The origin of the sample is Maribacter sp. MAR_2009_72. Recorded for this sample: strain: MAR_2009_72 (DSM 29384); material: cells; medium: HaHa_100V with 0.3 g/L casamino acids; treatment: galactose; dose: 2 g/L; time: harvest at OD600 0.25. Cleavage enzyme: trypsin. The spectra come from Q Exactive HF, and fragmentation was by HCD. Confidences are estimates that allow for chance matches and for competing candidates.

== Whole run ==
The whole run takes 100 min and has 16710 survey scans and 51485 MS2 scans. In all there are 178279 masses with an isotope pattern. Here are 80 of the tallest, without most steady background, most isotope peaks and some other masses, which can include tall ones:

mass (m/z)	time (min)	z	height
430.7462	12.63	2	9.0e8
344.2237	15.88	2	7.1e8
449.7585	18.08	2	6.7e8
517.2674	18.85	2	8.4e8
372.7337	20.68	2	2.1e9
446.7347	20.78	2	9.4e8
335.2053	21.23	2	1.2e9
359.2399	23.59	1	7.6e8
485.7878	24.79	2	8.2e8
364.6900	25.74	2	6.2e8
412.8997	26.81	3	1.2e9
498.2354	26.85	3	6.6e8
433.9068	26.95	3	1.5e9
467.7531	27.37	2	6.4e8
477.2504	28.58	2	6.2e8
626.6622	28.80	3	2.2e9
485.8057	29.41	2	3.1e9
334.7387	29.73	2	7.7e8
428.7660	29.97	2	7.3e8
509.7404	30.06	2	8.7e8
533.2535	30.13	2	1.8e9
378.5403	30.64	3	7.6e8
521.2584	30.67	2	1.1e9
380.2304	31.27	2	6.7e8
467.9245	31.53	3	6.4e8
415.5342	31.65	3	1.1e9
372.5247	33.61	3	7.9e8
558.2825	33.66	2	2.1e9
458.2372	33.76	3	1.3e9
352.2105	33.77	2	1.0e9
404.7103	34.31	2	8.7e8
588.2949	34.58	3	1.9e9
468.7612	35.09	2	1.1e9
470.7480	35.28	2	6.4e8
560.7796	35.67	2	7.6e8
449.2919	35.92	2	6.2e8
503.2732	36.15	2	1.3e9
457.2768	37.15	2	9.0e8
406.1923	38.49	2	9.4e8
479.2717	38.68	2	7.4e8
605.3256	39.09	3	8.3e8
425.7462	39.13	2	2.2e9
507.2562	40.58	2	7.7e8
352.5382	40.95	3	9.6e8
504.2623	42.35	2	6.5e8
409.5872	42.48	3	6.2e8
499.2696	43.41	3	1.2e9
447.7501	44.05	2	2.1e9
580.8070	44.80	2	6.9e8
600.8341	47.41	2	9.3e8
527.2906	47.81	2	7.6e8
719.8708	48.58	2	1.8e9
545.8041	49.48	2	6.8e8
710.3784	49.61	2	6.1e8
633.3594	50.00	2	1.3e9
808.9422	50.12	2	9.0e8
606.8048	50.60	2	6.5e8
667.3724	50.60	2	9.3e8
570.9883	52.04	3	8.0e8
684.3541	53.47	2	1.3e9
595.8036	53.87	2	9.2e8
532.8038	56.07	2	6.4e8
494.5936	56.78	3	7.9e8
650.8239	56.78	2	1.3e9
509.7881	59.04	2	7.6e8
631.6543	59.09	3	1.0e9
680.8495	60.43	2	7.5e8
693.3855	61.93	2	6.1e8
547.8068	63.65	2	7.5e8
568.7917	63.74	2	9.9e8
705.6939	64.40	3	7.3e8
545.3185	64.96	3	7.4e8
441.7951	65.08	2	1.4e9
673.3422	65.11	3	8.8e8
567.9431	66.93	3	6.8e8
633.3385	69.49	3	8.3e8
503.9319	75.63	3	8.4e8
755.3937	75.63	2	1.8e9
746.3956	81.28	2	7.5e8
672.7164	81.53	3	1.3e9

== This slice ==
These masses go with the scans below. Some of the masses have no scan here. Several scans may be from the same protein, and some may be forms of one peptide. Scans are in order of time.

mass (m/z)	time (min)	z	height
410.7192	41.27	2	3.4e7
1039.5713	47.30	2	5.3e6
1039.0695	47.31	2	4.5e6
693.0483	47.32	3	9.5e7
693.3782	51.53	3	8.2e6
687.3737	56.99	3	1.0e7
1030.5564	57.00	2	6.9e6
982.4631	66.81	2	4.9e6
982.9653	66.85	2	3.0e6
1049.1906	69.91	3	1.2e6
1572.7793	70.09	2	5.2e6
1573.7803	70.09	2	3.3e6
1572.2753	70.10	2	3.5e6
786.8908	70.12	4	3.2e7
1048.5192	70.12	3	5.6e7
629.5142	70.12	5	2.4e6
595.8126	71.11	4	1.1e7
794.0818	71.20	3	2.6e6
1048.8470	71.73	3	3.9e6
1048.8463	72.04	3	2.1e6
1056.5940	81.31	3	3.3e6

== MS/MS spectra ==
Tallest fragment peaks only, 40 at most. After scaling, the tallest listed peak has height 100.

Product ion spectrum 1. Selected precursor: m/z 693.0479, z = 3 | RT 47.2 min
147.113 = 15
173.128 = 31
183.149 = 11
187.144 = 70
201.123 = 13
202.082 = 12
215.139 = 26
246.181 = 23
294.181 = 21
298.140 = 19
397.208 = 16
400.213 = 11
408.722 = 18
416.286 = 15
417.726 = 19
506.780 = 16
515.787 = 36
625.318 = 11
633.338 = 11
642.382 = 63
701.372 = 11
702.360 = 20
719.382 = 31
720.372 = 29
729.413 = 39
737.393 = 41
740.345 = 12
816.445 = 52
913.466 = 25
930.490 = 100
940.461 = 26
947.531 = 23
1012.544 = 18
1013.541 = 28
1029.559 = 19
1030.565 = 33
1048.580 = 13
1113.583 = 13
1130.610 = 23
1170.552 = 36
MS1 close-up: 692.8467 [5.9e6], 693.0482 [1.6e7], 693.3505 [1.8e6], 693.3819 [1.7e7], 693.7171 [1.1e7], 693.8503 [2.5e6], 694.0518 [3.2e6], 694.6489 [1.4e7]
Fragment annotation: y1 at 147.11, y2 at 246.18, y3²⁺ at 173.13, y4 at 416.29, y6 at 642.38, y7 at 729.41, y8 at 816.45, y8²⁺ at 408.72, y9 at 930.49, y10 at 1029.56, y11 at 1130.61, b7 at 737.39, b8²⁺ at 417.73, b9 at 947.53, b10 at 1048.58, y8-NH3²⁺ at 400.21, y9-NH3 at 913.47, y11-NH3 at 1113.58, b6-NH3 at 633.34, b7-H2O at 719.38, b7-NH3 at 720.37, b10-H2O at 1030.57, b10-H2O²⁺ at 515.79, internal-LT-CO at 187.14, internal-TV at 201.12, internal-NS at 202.08, internal-LT at 215.14, internal-PEA at 298.14, internal-PEAV at 397.21
Peptide call: QGIHLTSPITVNSSPEAVVK [high, 99%]

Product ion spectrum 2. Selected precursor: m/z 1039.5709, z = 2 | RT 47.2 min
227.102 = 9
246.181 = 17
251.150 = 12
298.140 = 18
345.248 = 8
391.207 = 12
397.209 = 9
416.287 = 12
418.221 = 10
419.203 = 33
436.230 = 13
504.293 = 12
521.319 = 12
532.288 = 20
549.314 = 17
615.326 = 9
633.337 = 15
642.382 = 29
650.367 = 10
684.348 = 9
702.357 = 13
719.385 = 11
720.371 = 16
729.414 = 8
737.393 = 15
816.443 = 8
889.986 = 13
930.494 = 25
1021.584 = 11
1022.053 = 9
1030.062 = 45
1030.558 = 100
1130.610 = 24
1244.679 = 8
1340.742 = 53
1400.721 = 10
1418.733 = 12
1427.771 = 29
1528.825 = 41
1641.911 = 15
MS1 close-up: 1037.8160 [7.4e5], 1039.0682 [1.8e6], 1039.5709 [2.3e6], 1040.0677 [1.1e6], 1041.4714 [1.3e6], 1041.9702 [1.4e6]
Fragment annotation: y2 at 246.18, y3 at 345.25, y4 at 416.29, y6 at 642.38, y7 at 729.41, y8 at 816.44, y9 at 930.49, y11 at 1130.61, y13 at 1340.74, y14 at 1427.77, y15 at 1528.83, y16 at 1641.91, y17²⁺ at 889.99, b4 at 436.23, b5 at 549.31, b6 at 650.37, b7 at 737.39, b4-H2O at 418.22, b4-NH3 at 419.20, b5-NH3 at 532.29, b6-NH3 at 633.34, b7-H2O at 719.39, b7-NH3 at 720.37, b14-NH3 at 1418.73, a5 at 521.32, precursor-H2O²⁺ at 1030.06, precursor-NH3²⁺ at 1030.56, internal-PE at 227.10, internal-IH at 251.15, internal-PEA at 298.14, internal-PEAV at 397.21
Peptide call: QGIHLTSPITVNSSPEAVVK picked at isotope +1 [high, 99%]

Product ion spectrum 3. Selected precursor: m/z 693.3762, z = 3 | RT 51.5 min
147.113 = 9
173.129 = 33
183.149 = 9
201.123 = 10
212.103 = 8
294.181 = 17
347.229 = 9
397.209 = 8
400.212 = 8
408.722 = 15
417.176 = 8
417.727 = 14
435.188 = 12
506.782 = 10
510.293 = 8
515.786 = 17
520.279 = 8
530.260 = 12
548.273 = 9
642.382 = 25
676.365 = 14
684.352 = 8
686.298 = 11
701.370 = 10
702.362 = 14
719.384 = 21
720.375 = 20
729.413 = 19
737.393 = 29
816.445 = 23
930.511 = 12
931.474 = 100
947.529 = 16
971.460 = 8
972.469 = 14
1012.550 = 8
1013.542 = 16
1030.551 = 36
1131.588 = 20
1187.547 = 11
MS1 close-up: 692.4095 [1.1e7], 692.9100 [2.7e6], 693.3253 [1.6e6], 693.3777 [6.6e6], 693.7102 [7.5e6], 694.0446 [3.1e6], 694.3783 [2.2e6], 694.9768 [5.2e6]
Against scan 1, the neutral mass is about 0.98 Da heavier. Shared peaks include scan 1's b8²⁺, b9, y1, y3²⁺, y6, y7, y8 and y8²⁺. Moved by the same mass: that scan's y9 to 931.47, y11 to 1131.59.
Fragment annotation: y1 at 147.11, y3²⁺ at 173.13, y6 at 642.38, y7 at 729.41, y8 at 816.45, y8²⁺ at 408.72, y9 at 931.47, y11 at 1131.59, b7 at 737.39, b8²⁺ at 417.73, b9 at 947.53, y8-NH3²⁺ at 400.21, b7-H2O at 719.38, b9-NH3 at 930.51, b10-H2O²⁺ at 515.79, internal-TV at 201.12, internal-PEAV at 397.21
Peptide call: QGIHLTSPITVN[Deamidated]SSPEAVVK [high, 99%]

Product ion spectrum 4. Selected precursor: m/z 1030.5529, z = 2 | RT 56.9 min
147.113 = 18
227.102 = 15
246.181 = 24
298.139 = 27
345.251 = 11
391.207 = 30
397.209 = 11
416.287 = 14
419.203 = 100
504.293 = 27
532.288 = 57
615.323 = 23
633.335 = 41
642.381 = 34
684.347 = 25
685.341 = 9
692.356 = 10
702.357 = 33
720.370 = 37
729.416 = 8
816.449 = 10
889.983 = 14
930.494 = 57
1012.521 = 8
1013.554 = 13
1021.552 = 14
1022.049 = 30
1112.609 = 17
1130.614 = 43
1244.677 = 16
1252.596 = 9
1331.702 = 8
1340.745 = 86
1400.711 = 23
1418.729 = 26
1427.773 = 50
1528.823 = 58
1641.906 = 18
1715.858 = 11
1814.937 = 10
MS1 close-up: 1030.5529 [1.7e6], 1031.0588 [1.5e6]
Relative to scan 1, this peptide measures about 17.03 Da lighter. Shared peaks include scan 1's y1, y2, y4, y6, y7 and y8. Moved by the same mass: scan 1's b7 to 720.37, b9 to 930.49.
Fragment annotation: y1 at 147.11, y2 at 246.18, y3 at 345.25, y4 at 416.29, y6 at 642.38, y7 at 729.42, y8 at 816.45, y13 at 1340.75, y14 at 1427.77, y15 at 1528.82, y16 at 1641.91, y17²⁺ at 889.98, b4 at 419.20, b5 at 532.29, b6 at 633.34, b7 at 720.37, b9 at 930.49, b11 at 1130.61, b12 at 1244.68, b13 at 1331.70, b14 at 1418.73, b17 at 1715.86, b18 at 1814.94, y10-NH3 at 1012.52, b6-H2O at 615.32, b7-H2O at 702.36, b10-H2O at 1013.55, b11-H2O at 1112.61, b14-H2O at 1400.71, a4 at 391.21, a5 at 504.29, precursor-H2O²⁺ at 1021.55, precursor-NH3²⁺ at 1022.05, internal-PE at 227.10, internal-PEA at 298.14, internal-PEAV at 397.21
Peptide call: [Gln->pyro-Glu]-QGIHLTSPITVNSSPEAVVK [high, 99%]

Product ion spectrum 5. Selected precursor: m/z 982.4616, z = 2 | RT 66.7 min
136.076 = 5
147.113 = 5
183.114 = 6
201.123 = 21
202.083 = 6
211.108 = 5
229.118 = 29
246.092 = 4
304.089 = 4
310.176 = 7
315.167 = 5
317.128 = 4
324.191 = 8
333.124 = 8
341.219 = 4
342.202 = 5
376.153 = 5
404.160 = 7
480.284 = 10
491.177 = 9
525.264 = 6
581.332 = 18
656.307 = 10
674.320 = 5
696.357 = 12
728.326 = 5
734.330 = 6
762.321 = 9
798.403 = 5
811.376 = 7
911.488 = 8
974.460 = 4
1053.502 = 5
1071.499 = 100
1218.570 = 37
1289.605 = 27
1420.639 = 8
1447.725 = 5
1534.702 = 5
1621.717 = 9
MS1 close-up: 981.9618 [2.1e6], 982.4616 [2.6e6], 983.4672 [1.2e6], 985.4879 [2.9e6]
Fragment annotation: y1 at 147.11, y2 at 310.18, y4 at 480.28, y5 at 581.33, y6 at 696.36, y7 at 811.38, y8 at 974.46, y9 at 1071.50, y10 at 1218.57, y11 at 1289.61, y12 at 1420.64, y13 at 1534.70, y14 at 1621.72, b2 at 229.12, b3 at 342.20, b6 at 674.32, y9-H2O at 1053.50, b2-H2O at 211.11, b3-H2O at 324.19, b5-H2O at 525.26, b6-H2O at 656.31, b7-NH3 at 728.33, a2 at 201.12, internal-SN at 202.08, internal-NM at 246.09, internal-ISN at 315.17, internal-NMA at 317.13, internal-SNM at 333.12, internal-PYD at 376.15, internal-SNMA at 404.16, internal-PYDD at 491.18, immonium Y at 136.08
Peptide call: EVISNMAFPYDDTGLYK picked at isotope +1 [high, 99%]

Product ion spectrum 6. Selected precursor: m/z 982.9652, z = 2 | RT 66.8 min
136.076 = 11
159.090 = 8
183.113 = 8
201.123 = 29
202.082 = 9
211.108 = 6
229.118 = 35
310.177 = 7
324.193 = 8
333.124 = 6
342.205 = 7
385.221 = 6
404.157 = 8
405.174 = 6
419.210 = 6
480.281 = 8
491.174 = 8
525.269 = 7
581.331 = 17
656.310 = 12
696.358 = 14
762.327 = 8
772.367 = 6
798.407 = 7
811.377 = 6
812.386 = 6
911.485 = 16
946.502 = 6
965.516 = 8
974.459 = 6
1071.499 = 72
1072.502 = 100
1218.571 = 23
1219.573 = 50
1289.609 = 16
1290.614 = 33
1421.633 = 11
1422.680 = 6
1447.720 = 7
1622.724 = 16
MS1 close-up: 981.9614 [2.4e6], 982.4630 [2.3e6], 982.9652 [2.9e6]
Fragment annotation: y2 at 310.18, y4 at 480.28, y5 at 581.33, y6 at 696.36, y7 at 811.38, y8 at 974.46, y9 at 1071.50, y10 at 1218.57, y11 at 1289.61, b2 at 229.12, b3 at 342.21, b2-H2O at 211.11, b3-H2O at 324.19, b5-H2O at 525.27, b6-H2O at 656.31, a2 at 201.12, internal-SN at 202.08, internal-SNM at 333.12, immonium Y at 136.08, y7 13C at 812.39, y9 13C at 1072.50, y10 13C at 1219.57, y11 13C at 1290.61
Peptide call: EVISNMAFPYDDTGLYK picked at isotope +2 [high, 99%]

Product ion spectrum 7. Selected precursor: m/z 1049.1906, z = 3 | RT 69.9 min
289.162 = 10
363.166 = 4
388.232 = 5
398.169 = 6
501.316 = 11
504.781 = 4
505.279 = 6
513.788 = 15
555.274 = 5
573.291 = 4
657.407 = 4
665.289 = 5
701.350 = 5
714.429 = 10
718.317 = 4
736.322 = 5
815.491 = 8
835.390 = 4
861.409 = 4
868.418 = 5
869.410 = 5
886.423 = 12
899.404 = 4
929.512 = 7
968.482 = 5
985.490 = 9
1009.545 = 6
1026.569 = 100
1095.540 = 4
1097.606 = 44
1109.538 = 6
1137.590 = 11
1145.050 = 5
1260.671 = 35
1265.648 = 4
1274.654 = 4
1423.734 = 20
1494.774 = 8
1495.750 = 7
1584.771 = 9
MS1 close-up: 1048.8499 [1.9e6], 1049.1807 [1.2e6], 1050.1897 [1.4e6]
Fragment annotation: y2 at 289.16, y3 at 388.23, y4 at 501.32, y6 at 657.41, y7 at 714.43, y9 at 929.51, y10 at 1026.57, y10²⁺ at 513.79, y11 at 1097.61, y12 at 1260.67, y13 at 1423.73, y14 at 1494.77, b6 at 573.29, b7 at 701.35, b9 at 886.42, b10 at 985.49, y10-NH3 at 1009.55, y10-H2O²⁺ at 504.78, y10-NH3²⁺ at 505.28, b6-H2O at 555.27, b9-H2O at 868.42, b9-NH3 at 869.41, b10-NH3 at 968.48, internal-QAY at 363.17, internal-AYY at 398.17
Peptide call: SAVSDLQNAVTGSYQQAYYAPNTGGVLVNR picked at isotope +2 [fairly high, 95%]

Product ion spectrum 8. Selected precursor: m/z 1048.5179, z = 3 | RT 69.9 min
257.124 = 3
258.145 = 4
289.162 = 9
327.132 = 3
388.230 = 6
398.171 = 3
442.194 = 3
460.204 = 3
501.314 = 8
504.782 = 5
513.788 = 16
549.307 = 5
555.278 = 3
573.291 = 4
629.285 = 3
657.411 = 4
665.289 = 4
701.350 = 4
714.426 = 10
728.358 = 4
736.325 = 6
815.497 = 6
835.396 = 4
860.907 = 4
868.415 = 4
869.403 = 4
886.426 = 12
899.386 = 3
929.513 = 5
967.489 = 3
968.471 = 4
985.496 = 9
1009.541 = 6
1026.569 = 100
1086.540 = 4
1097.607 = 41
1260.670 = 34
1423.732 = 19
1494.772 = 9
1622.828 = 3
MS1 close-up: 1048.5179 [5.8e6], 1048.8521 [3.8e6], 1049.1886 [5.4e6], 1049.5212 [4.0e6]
Fragment annotation: y2 at 289.16, y3 at 388.23, y4 at 501.31, y6 at 657.41, y7 at 714.43, y9 at 929.51, y10 at 1026.57, y10²⁺ at 513.79, y11 at 1097.61, y11²⁺ at 549.31, y12 at 1260.67, y13 at 1423.73, y14 at 1494.77, y15 at 1622.83, b3 at 258.15, b5 at 460.20, b6 at 573.29, b7 at 701.35, b9 at 886.43, b10 at 985.50, b11 at 1086.54, y10-NH3 at 1009.54, y10-H2O²⁺ at 504.78, b5-H2O at 442.19, b6-H2O at 555.28, b9-H2O at 868.42, b9-NH3 at 869.40, b10-H2O at 967.49, b10-NH3 at 968.47, internal-QQ at 257.12, internal-YY at 327.13, internal-AYY at 398.17
Peptide call: SAVSDLQNAVTGSYQQAYYAPNTGGVLVNR [high, 99%]

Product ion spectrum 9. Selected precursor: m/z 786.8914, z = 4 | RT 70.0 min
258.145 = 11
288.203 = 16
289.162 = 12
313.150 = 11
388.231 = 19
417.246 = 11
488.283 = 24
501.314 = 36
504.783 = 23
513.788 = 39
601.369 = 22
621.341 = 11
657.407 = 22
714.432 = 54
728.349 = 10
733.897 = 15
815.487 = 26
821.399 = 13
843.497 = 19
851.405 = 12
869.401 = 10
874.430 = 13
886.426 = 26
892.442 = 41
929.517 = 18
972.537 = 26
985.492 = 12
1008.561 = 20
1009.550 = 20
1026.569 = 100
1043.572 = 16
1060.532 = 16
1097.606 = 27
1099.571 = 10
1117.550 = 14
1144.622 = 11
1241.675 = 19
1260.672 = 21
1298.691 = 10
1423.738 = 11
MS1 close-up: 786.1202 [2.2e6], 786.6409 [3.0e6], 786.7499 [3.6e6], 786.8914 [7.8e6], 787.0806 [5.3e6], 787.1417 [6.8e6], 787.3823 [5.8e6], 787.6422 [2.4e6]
Fragment annotation: y2 at 289.16, y3 at 388.23, y4 at 501.31, y6 at 657.41, y7 at 714.43, y9 at 929.52, y10 at 1026.57, y10²⁺ at 513.79, y11 at 1097.61, y12 at 1260.67, y13 at 1423.74, b3 at 258.15, b9 at 886.43, b10 at 985.49, y10-H2O at 1008.56, y10-NH3 at 1009.55, y10-H2O²⁺ at 504.78, b9-NH3 at 869.40, internal-PNT at 313.15
Peptide call: SAVSDLQNAVTGSYQQAYYAPNTGGVLVNR picked at isotope +1 [fairly high, 85%]

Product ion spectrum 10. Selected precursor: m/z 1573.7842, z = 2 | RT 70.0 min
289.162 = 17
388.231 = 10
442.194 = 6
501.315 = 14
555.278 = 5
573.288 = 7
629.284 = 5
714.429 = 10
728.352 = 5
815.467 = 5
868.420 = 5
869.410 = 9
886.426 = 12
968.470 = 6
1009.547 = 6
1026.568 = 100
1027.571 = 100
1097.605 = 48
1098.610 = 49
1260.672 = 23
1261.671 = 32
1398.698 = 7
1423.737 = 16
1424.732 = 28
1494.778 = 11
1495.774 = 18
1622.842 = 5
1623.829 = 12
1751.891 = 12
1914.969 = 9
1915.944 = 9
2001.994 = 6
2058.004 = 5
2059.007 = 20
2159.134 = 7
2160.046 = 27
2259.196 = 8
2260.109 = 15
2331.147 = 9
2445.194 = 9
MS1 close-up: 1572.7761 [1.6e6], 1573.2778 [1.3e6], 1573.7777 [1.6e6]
Fragment annotation: y2 at 289.16, y3 at 388.23, y4 at 501.32, y7 at 714.43, y8 at 815.47, y10 at 1026.57, y11 at 1097.61, y12 at 1260.67, y13 at 1423.74, y14 at 1494.78, y15 at 1622.84, y16 at 1751.89, y17 at 1914.97, y18 at 2001.99, y19 at 2059.01, y20 at 2160.05, b6 at 573.29, b9 at 886.43, y10-NH3 at 1009.55, b5-H2O at 442.19, b6-H2O at 555.28, b9-H2O at 868.42, b9-NH3 at 869.41, b10-NH3 at 968.47, y10 13C at 1027.57, y11 13C at 1098.61, y12 13C at 1261.67, y13 13C at 1424.73, y14 13C at 1495.77
Peptide call: SAVSDLQNAVTGSYQ[Deamidated]QAYYAPNTGGVLVNR picked at isotope +2 [low, 40%]; else SAVSDLQNAVTGSYQQAYYAPNTGGVLVNR picked at isotope +3 [very low, 25%]; else SAVSDLQNAVTGSYQQ[Deamidated]AYYAPNTGGVLVNR picked at isotope +2 [very low, 25%]
The 1 Da shift has two readings: isotope or deamidation.

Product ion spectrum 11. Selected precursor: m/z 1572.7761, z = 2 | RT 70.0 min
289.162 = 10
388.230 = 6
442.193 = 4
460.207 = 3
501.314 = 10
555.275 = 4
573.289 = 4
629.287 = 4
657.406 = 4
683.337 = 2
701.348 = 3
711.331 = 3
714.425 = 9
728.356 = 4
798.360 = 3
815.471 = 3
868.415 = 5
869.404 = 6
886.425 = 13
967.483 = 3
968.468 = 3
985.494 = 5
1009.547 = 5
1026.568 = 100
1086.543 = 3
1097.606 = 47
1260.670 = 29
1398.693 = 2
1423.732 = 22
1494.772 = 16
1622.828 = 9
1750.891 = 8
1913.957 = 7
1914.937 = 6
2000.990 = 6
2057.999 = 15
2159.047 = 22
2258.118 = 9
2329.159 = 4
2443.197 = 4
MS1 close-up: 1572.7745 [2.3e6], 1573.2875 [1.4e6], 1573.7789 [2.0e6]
Fragment annotation: y2 at 289.16, y3 at 388.23, y4 at 501.31, y6 at 657.41, y7 at 714.43, y8 at 815.47, y10 at 1026.57, y11 at 1097.61, y12 at 1260.67, y13 at 1423.73, y14 at 1494.77, y15 at 1622.83, y16 at 1750.89, y17 at 1913.96, y18 at 2000.99, y19 at 2058.00, y20 at 2159.05, y21 at 2258.12, y22 at 2329.16, y23 at 2443.20, b5 at 460.21, b6 at 573.29, b7 at 701.35, b9 at 886.43, b10 at 985.49, b11 at 1086.54, y10-NH3 at 1009.55, b5-H2O at 442.19, b6-H2O at 555.28, b7-H2O at 683.34, b8-NH3 at 798.36, b9-H2O at 868.42, b9-NH3 at 869.40, b10-H2O at 967.48, b10-NH3 at 968.47
Peptide call: SAVSDLQNAVTGSYQQAYYAPNTGGVLVNR picked at isotope +1 [high, 99%]

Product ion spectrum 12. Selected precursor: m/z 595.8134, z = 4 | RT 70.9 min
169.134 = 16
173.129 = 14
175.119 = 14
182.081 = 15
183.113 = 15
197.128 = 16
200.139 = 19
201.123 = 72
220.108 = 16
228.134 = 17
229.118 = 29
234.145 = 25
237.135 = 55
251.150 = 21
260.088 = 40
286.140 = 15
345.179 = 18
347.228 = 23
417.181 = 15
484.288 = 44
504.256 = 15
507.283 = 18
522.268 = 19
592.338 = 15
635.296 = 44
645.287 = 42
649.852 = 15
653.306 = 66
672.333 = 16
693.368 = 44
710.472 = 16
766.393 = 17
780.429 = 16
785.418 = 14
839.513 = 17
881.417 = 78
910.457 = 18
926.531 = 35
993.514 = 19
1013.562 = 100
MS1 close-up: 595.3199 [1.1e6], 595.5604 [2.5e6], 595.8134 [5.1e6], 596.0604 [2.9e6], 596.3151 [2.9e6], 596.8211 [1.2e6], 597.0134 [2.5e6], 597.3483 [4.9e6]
Fragment annotation: y2 at 234.15, y3 at 347.23, y4 at 484.29, y8 at 926.53, y9 at 1013.56, y9²⁺ at 507.28, y11²⁺ at 592.34, y12²⁺ at 649.85, y13²⁺ at 693.37, b2 at 237.14, b5 at 522.27, b6 at 653.31, b7 at 766.39, b8 at 881.42, b5-H2O at 504.26, b6-H2O at 635.30, internal-IS-CO at 173.13, internal-IS-H2O at 183.11, internal-IS at 201.12, internal-ID at 229.12, internal-LH at 251.15, internal-SDG at 260.09, internal-PTS at 286.14, internal-GLSS at 345.18, internal-PTSM at 417.18, internal-PTSMID at 645.29
Peptide call: VHPTSMIDISDGLSSEILHLSK picked at isotope +1 [high, 99%]

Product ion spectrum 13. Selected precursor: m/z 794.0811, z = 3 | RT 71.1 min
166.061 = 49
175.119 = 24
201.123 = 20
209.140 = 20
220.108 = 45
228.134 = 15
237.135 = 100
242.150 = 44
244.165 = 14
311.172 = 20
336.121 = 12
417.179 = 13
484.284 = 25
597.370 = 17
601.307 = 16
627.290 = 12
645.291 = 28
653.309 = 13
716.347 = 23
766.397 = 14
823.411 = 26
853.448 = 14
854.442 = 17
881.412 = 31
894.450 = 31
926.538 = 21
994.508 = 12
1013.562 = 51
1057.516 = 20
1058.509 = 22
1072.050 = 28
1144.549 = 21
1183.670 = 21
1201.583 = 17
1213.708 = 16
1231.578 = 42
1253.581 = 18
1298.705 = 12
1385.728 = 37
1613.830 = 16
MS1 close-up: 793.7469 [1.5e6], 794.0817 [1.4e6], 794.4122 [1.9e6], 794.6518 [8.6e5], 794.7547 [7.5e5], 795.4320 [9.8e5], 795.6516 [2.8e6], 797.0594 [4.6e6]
Fragment annotation: y4 at 484.28, y5 at 597.37, y8 at 926.54, y9 at 1013.56, y11 at 1183.67, y12 at 1298.71, y13 at 1385.73, y15 at 1613.83, y20²⁺ at 1072.05, b2 at 237.14, b6 at 653.31, b7 at 766.40, b8 at 881.41, b9 at 994.51, b12 at 1253.58, b12²⁺ at 627.29, a2 at 209.14, internal-IS at 201.12, internal-PTSM at 417.18, internal-PTSMID at 645.29
Peptide call: VHPTSMIDISDGLSSEILHLSK picked at isotope +1 [high, 99%]

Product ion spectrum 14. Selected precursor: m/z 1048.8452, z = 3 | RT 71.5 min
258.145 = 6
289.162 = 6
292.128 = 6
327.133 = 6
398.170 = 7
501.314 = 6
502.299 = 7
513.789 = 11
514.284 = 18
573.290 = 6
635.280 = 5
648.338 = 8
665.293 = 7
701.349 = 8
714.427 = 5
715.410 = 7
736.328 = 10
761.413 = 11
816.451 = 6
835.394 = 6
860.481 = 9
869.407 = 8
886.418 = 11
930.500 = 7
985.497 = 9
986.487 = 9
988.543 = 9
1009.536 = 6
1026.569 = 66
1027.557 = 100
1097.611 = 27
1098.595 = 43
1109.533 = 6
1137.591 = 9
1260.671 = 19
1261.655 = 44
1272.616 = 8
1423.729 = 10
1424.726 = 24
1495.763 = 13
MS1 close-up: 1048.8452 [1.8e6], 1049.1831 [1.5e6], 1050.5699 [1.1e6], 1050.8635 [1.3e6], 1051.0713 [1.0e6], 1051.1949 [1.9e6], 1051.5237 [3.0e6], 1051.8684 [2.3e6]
Fragment annotation: y2 at 289.16, y4 at 501.31, y7 at 714.43, y9 at 930.50, y10 at 1027.56, y10²⁺ at 514.28, y11 at 1098.60, y12 at 1261.66, y13 at 1424.73, y14 at 1495.76, b3 at 258.15, b6 at 573.29, b7 at 701.35, b9 at 886.42, b10 at 985.50, y10-H2O at 1009.54, b9-NH3 at 869.41, internal-YQ at 292.13, internal-YY at 327.13, internal-AYY at 398.17
Peptide call: SAVSDLQNAVTGSYQQAYYAPN[Deamidated]TGGVLVNR [low, 45%]; else SAVSDLQNAVTGSYQQAYYAPNTGGVLVN[Deamidated]R [very low, 15%]
The site of the modification is ambiguous.

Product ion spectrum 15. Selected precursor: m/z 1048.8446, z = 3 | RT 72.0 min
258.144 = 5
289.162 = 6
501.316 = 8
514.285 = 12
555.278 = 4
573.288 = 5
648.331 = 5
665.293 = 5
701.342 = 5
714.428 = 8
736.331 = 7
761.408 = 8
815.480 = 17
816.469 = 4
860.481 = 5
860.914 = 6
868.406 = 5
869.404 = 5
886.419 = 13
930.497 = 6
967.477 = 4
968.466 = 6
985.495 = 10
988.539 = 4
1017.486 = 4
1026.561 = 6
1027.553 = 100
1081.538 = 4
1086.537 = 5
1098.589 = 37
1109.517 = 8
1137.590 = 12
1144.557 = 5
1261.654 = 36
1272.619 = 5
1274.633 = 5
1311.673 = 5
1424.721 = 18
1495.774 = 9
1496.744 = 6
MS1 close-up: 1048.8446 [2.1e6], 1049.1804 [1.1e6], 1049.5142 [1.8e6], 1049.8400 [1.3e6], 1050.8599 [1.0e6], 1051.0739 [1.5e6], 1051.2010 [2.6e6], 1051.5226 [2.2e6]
Against scan 8, this peptide measures about 0.98 Da heavier. Recurring here: that scan's b6, b7, b9, b10, b11, y2, y4 and y7. Shifted by that mass, divided by the ion's charge: scan 8's y9 to 930.50, y10 to 1027.55, y10²⁺ to 514.29, y11 to 1098.59, y12 to 1261.65.
Fragment annotation: y2 at 289.16, y4 at 501.32, y7 at 714.43, y8 at 815.48, y9 at 930.50, y10 at 1027.55, y10²⁺ at 514.29, y11 at 1098.59, y12 at 1261.65, y13 at 1424.72, y14 at 1495.77, b3 at 258.14, b6 at 573.29, b7 at 701.34, b9 at 886.42, b10 at 985.50, b11 at 1086.54, b6-H2O at 555.28, b9-H2O at 868.41, b9-NH3 at 869.40, b10-H2O at 967.48, b10-NH3 at 968.47
Peptide call: SAVSDLQNAVTGSYQQAYYAPN[Deamidated]TGGVLVNR [high, 99%]

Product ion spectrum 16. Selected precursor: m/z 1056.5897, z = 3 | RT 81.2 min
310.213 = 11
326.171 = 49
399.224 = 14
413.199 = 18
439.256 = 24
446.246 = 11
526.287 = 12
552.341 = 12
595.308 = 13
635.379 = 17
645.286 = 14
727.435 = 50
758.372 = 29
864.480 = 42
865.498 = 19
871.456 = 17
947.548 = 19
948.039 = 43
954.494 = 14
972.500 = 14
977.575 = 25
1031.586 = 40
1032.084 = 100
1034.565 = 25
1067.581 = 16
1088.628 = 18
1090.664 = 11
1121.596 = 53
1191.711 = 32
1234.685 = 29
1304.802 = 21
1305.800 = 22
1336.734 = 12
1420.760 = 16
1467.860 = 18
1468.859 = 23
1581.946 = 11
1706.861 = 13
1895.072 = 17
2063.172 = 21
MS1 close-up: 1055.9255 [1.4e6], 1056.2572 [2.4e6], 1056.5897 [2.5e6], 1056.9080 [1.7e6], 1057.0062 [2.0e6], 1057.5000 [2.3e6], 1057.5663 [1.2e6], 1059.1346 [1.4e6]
Fragment annotation: y6 at 727.44, y8 at 977.58, y9 at 1090.66, y10 at 1191.71, y11 at 1304.80, y12 at 1467.86, y16²⁺ at 947.55, y18²⁺ at 1031.59, b6-H2O at 645.29, b7-H2O at 758.37, b8-H2O at 871.46, b9-H2O at 972.50, internal-PLD at 326.17, internal-PLDI at 439.26, internal-PLDII at 552.34, internal-PAPSEL at 595.31, y18²⁺ 13C at 1032.08, y11 13C at 1305.80, y12 13C at 1468.86
Peptide call: SYSPLDIITIPAPSELYITIIHPQIEIK picked at isotope +3 [fairly high, 90%]

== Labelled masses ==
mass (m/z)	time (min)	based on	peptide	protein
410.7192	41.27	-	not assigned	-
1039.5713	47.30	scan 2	QGIHLTSPITVNSSPEAVVK picked at isotope +1	-
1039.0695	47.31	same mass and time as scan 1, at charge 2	QGIHLTSPITVNSSPEAVVK	-
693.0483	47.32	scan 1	QGIHLTSPITVNSSPEAVVK	-
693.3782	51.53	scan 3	QGIHLTSPITVN[Deamidated]SSPEAVVK	-
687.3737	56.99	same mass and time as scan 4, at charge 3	[Gln->pyro-Glu]-QGIHLTSPITVNSSPEAVVK	-
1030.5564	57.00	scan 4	[Gln->pyro-Glu]-QGIHLTSPITVNSSPEAVVK	-
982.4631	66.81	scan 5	EVISNMAFPYDDTGLYK picked at isotope +1	-
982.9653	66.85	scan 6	EVISNMAFPYDDTGLYK picked at isotope +2	-
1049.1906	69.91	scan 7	SAVSDLQNAVTGSYQQAYYAPNTGGVLVNR picked at isotope +2	-
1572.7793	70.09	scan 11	SAVSDLQNAVTGSYQQAYYAPNTGGVLVNR picked at isotope +1	-
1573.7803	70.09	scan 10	SAVSDLQNAVTGSYQ[Deamidated]QAYYAPNTGGVLVNR picked at isotope +2 (uncertain)	-
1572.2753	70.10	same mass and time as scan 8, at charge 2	SAVSDLQNAVTGSYQQAYYAPNTGGVLVNR	-
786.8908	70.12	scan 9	SAVSDLQNAVTGSYQQAYYAPNTGGVLVNR picked at isotope +1	-
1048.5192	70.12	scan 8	SAVSDLQNAVTGSYQQAYYAPNTGGVLVNR	-
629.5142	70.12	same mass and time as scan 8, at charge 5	SAVSDLQNAVTGSYQQAYYAPNTGGVLVNR	-
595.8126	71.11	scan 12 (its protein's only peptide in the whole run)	VHPTSMIDISDGLSSEILHLSK picked at isotope +1	thiL (rests on one peptide)
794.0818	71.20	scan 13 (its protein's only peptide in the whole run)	VHPTSMIDISDGLSSEILHLSK picked at isotope +1	thiL (rests on one peptide)
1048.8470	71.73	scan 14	SAVSDLQNAVTGSYQQAYYAPN[Deamidated]TGGVLVNR (only a guess)	-
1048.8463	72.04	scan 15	SAVSDLQNAVTGSYQQAYYAPN[Deamidated]TGGVLVNR	-
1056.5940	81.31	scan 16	SYSPLDIITIPAPSELYITIIHPQIEIK picked at isotope +3	-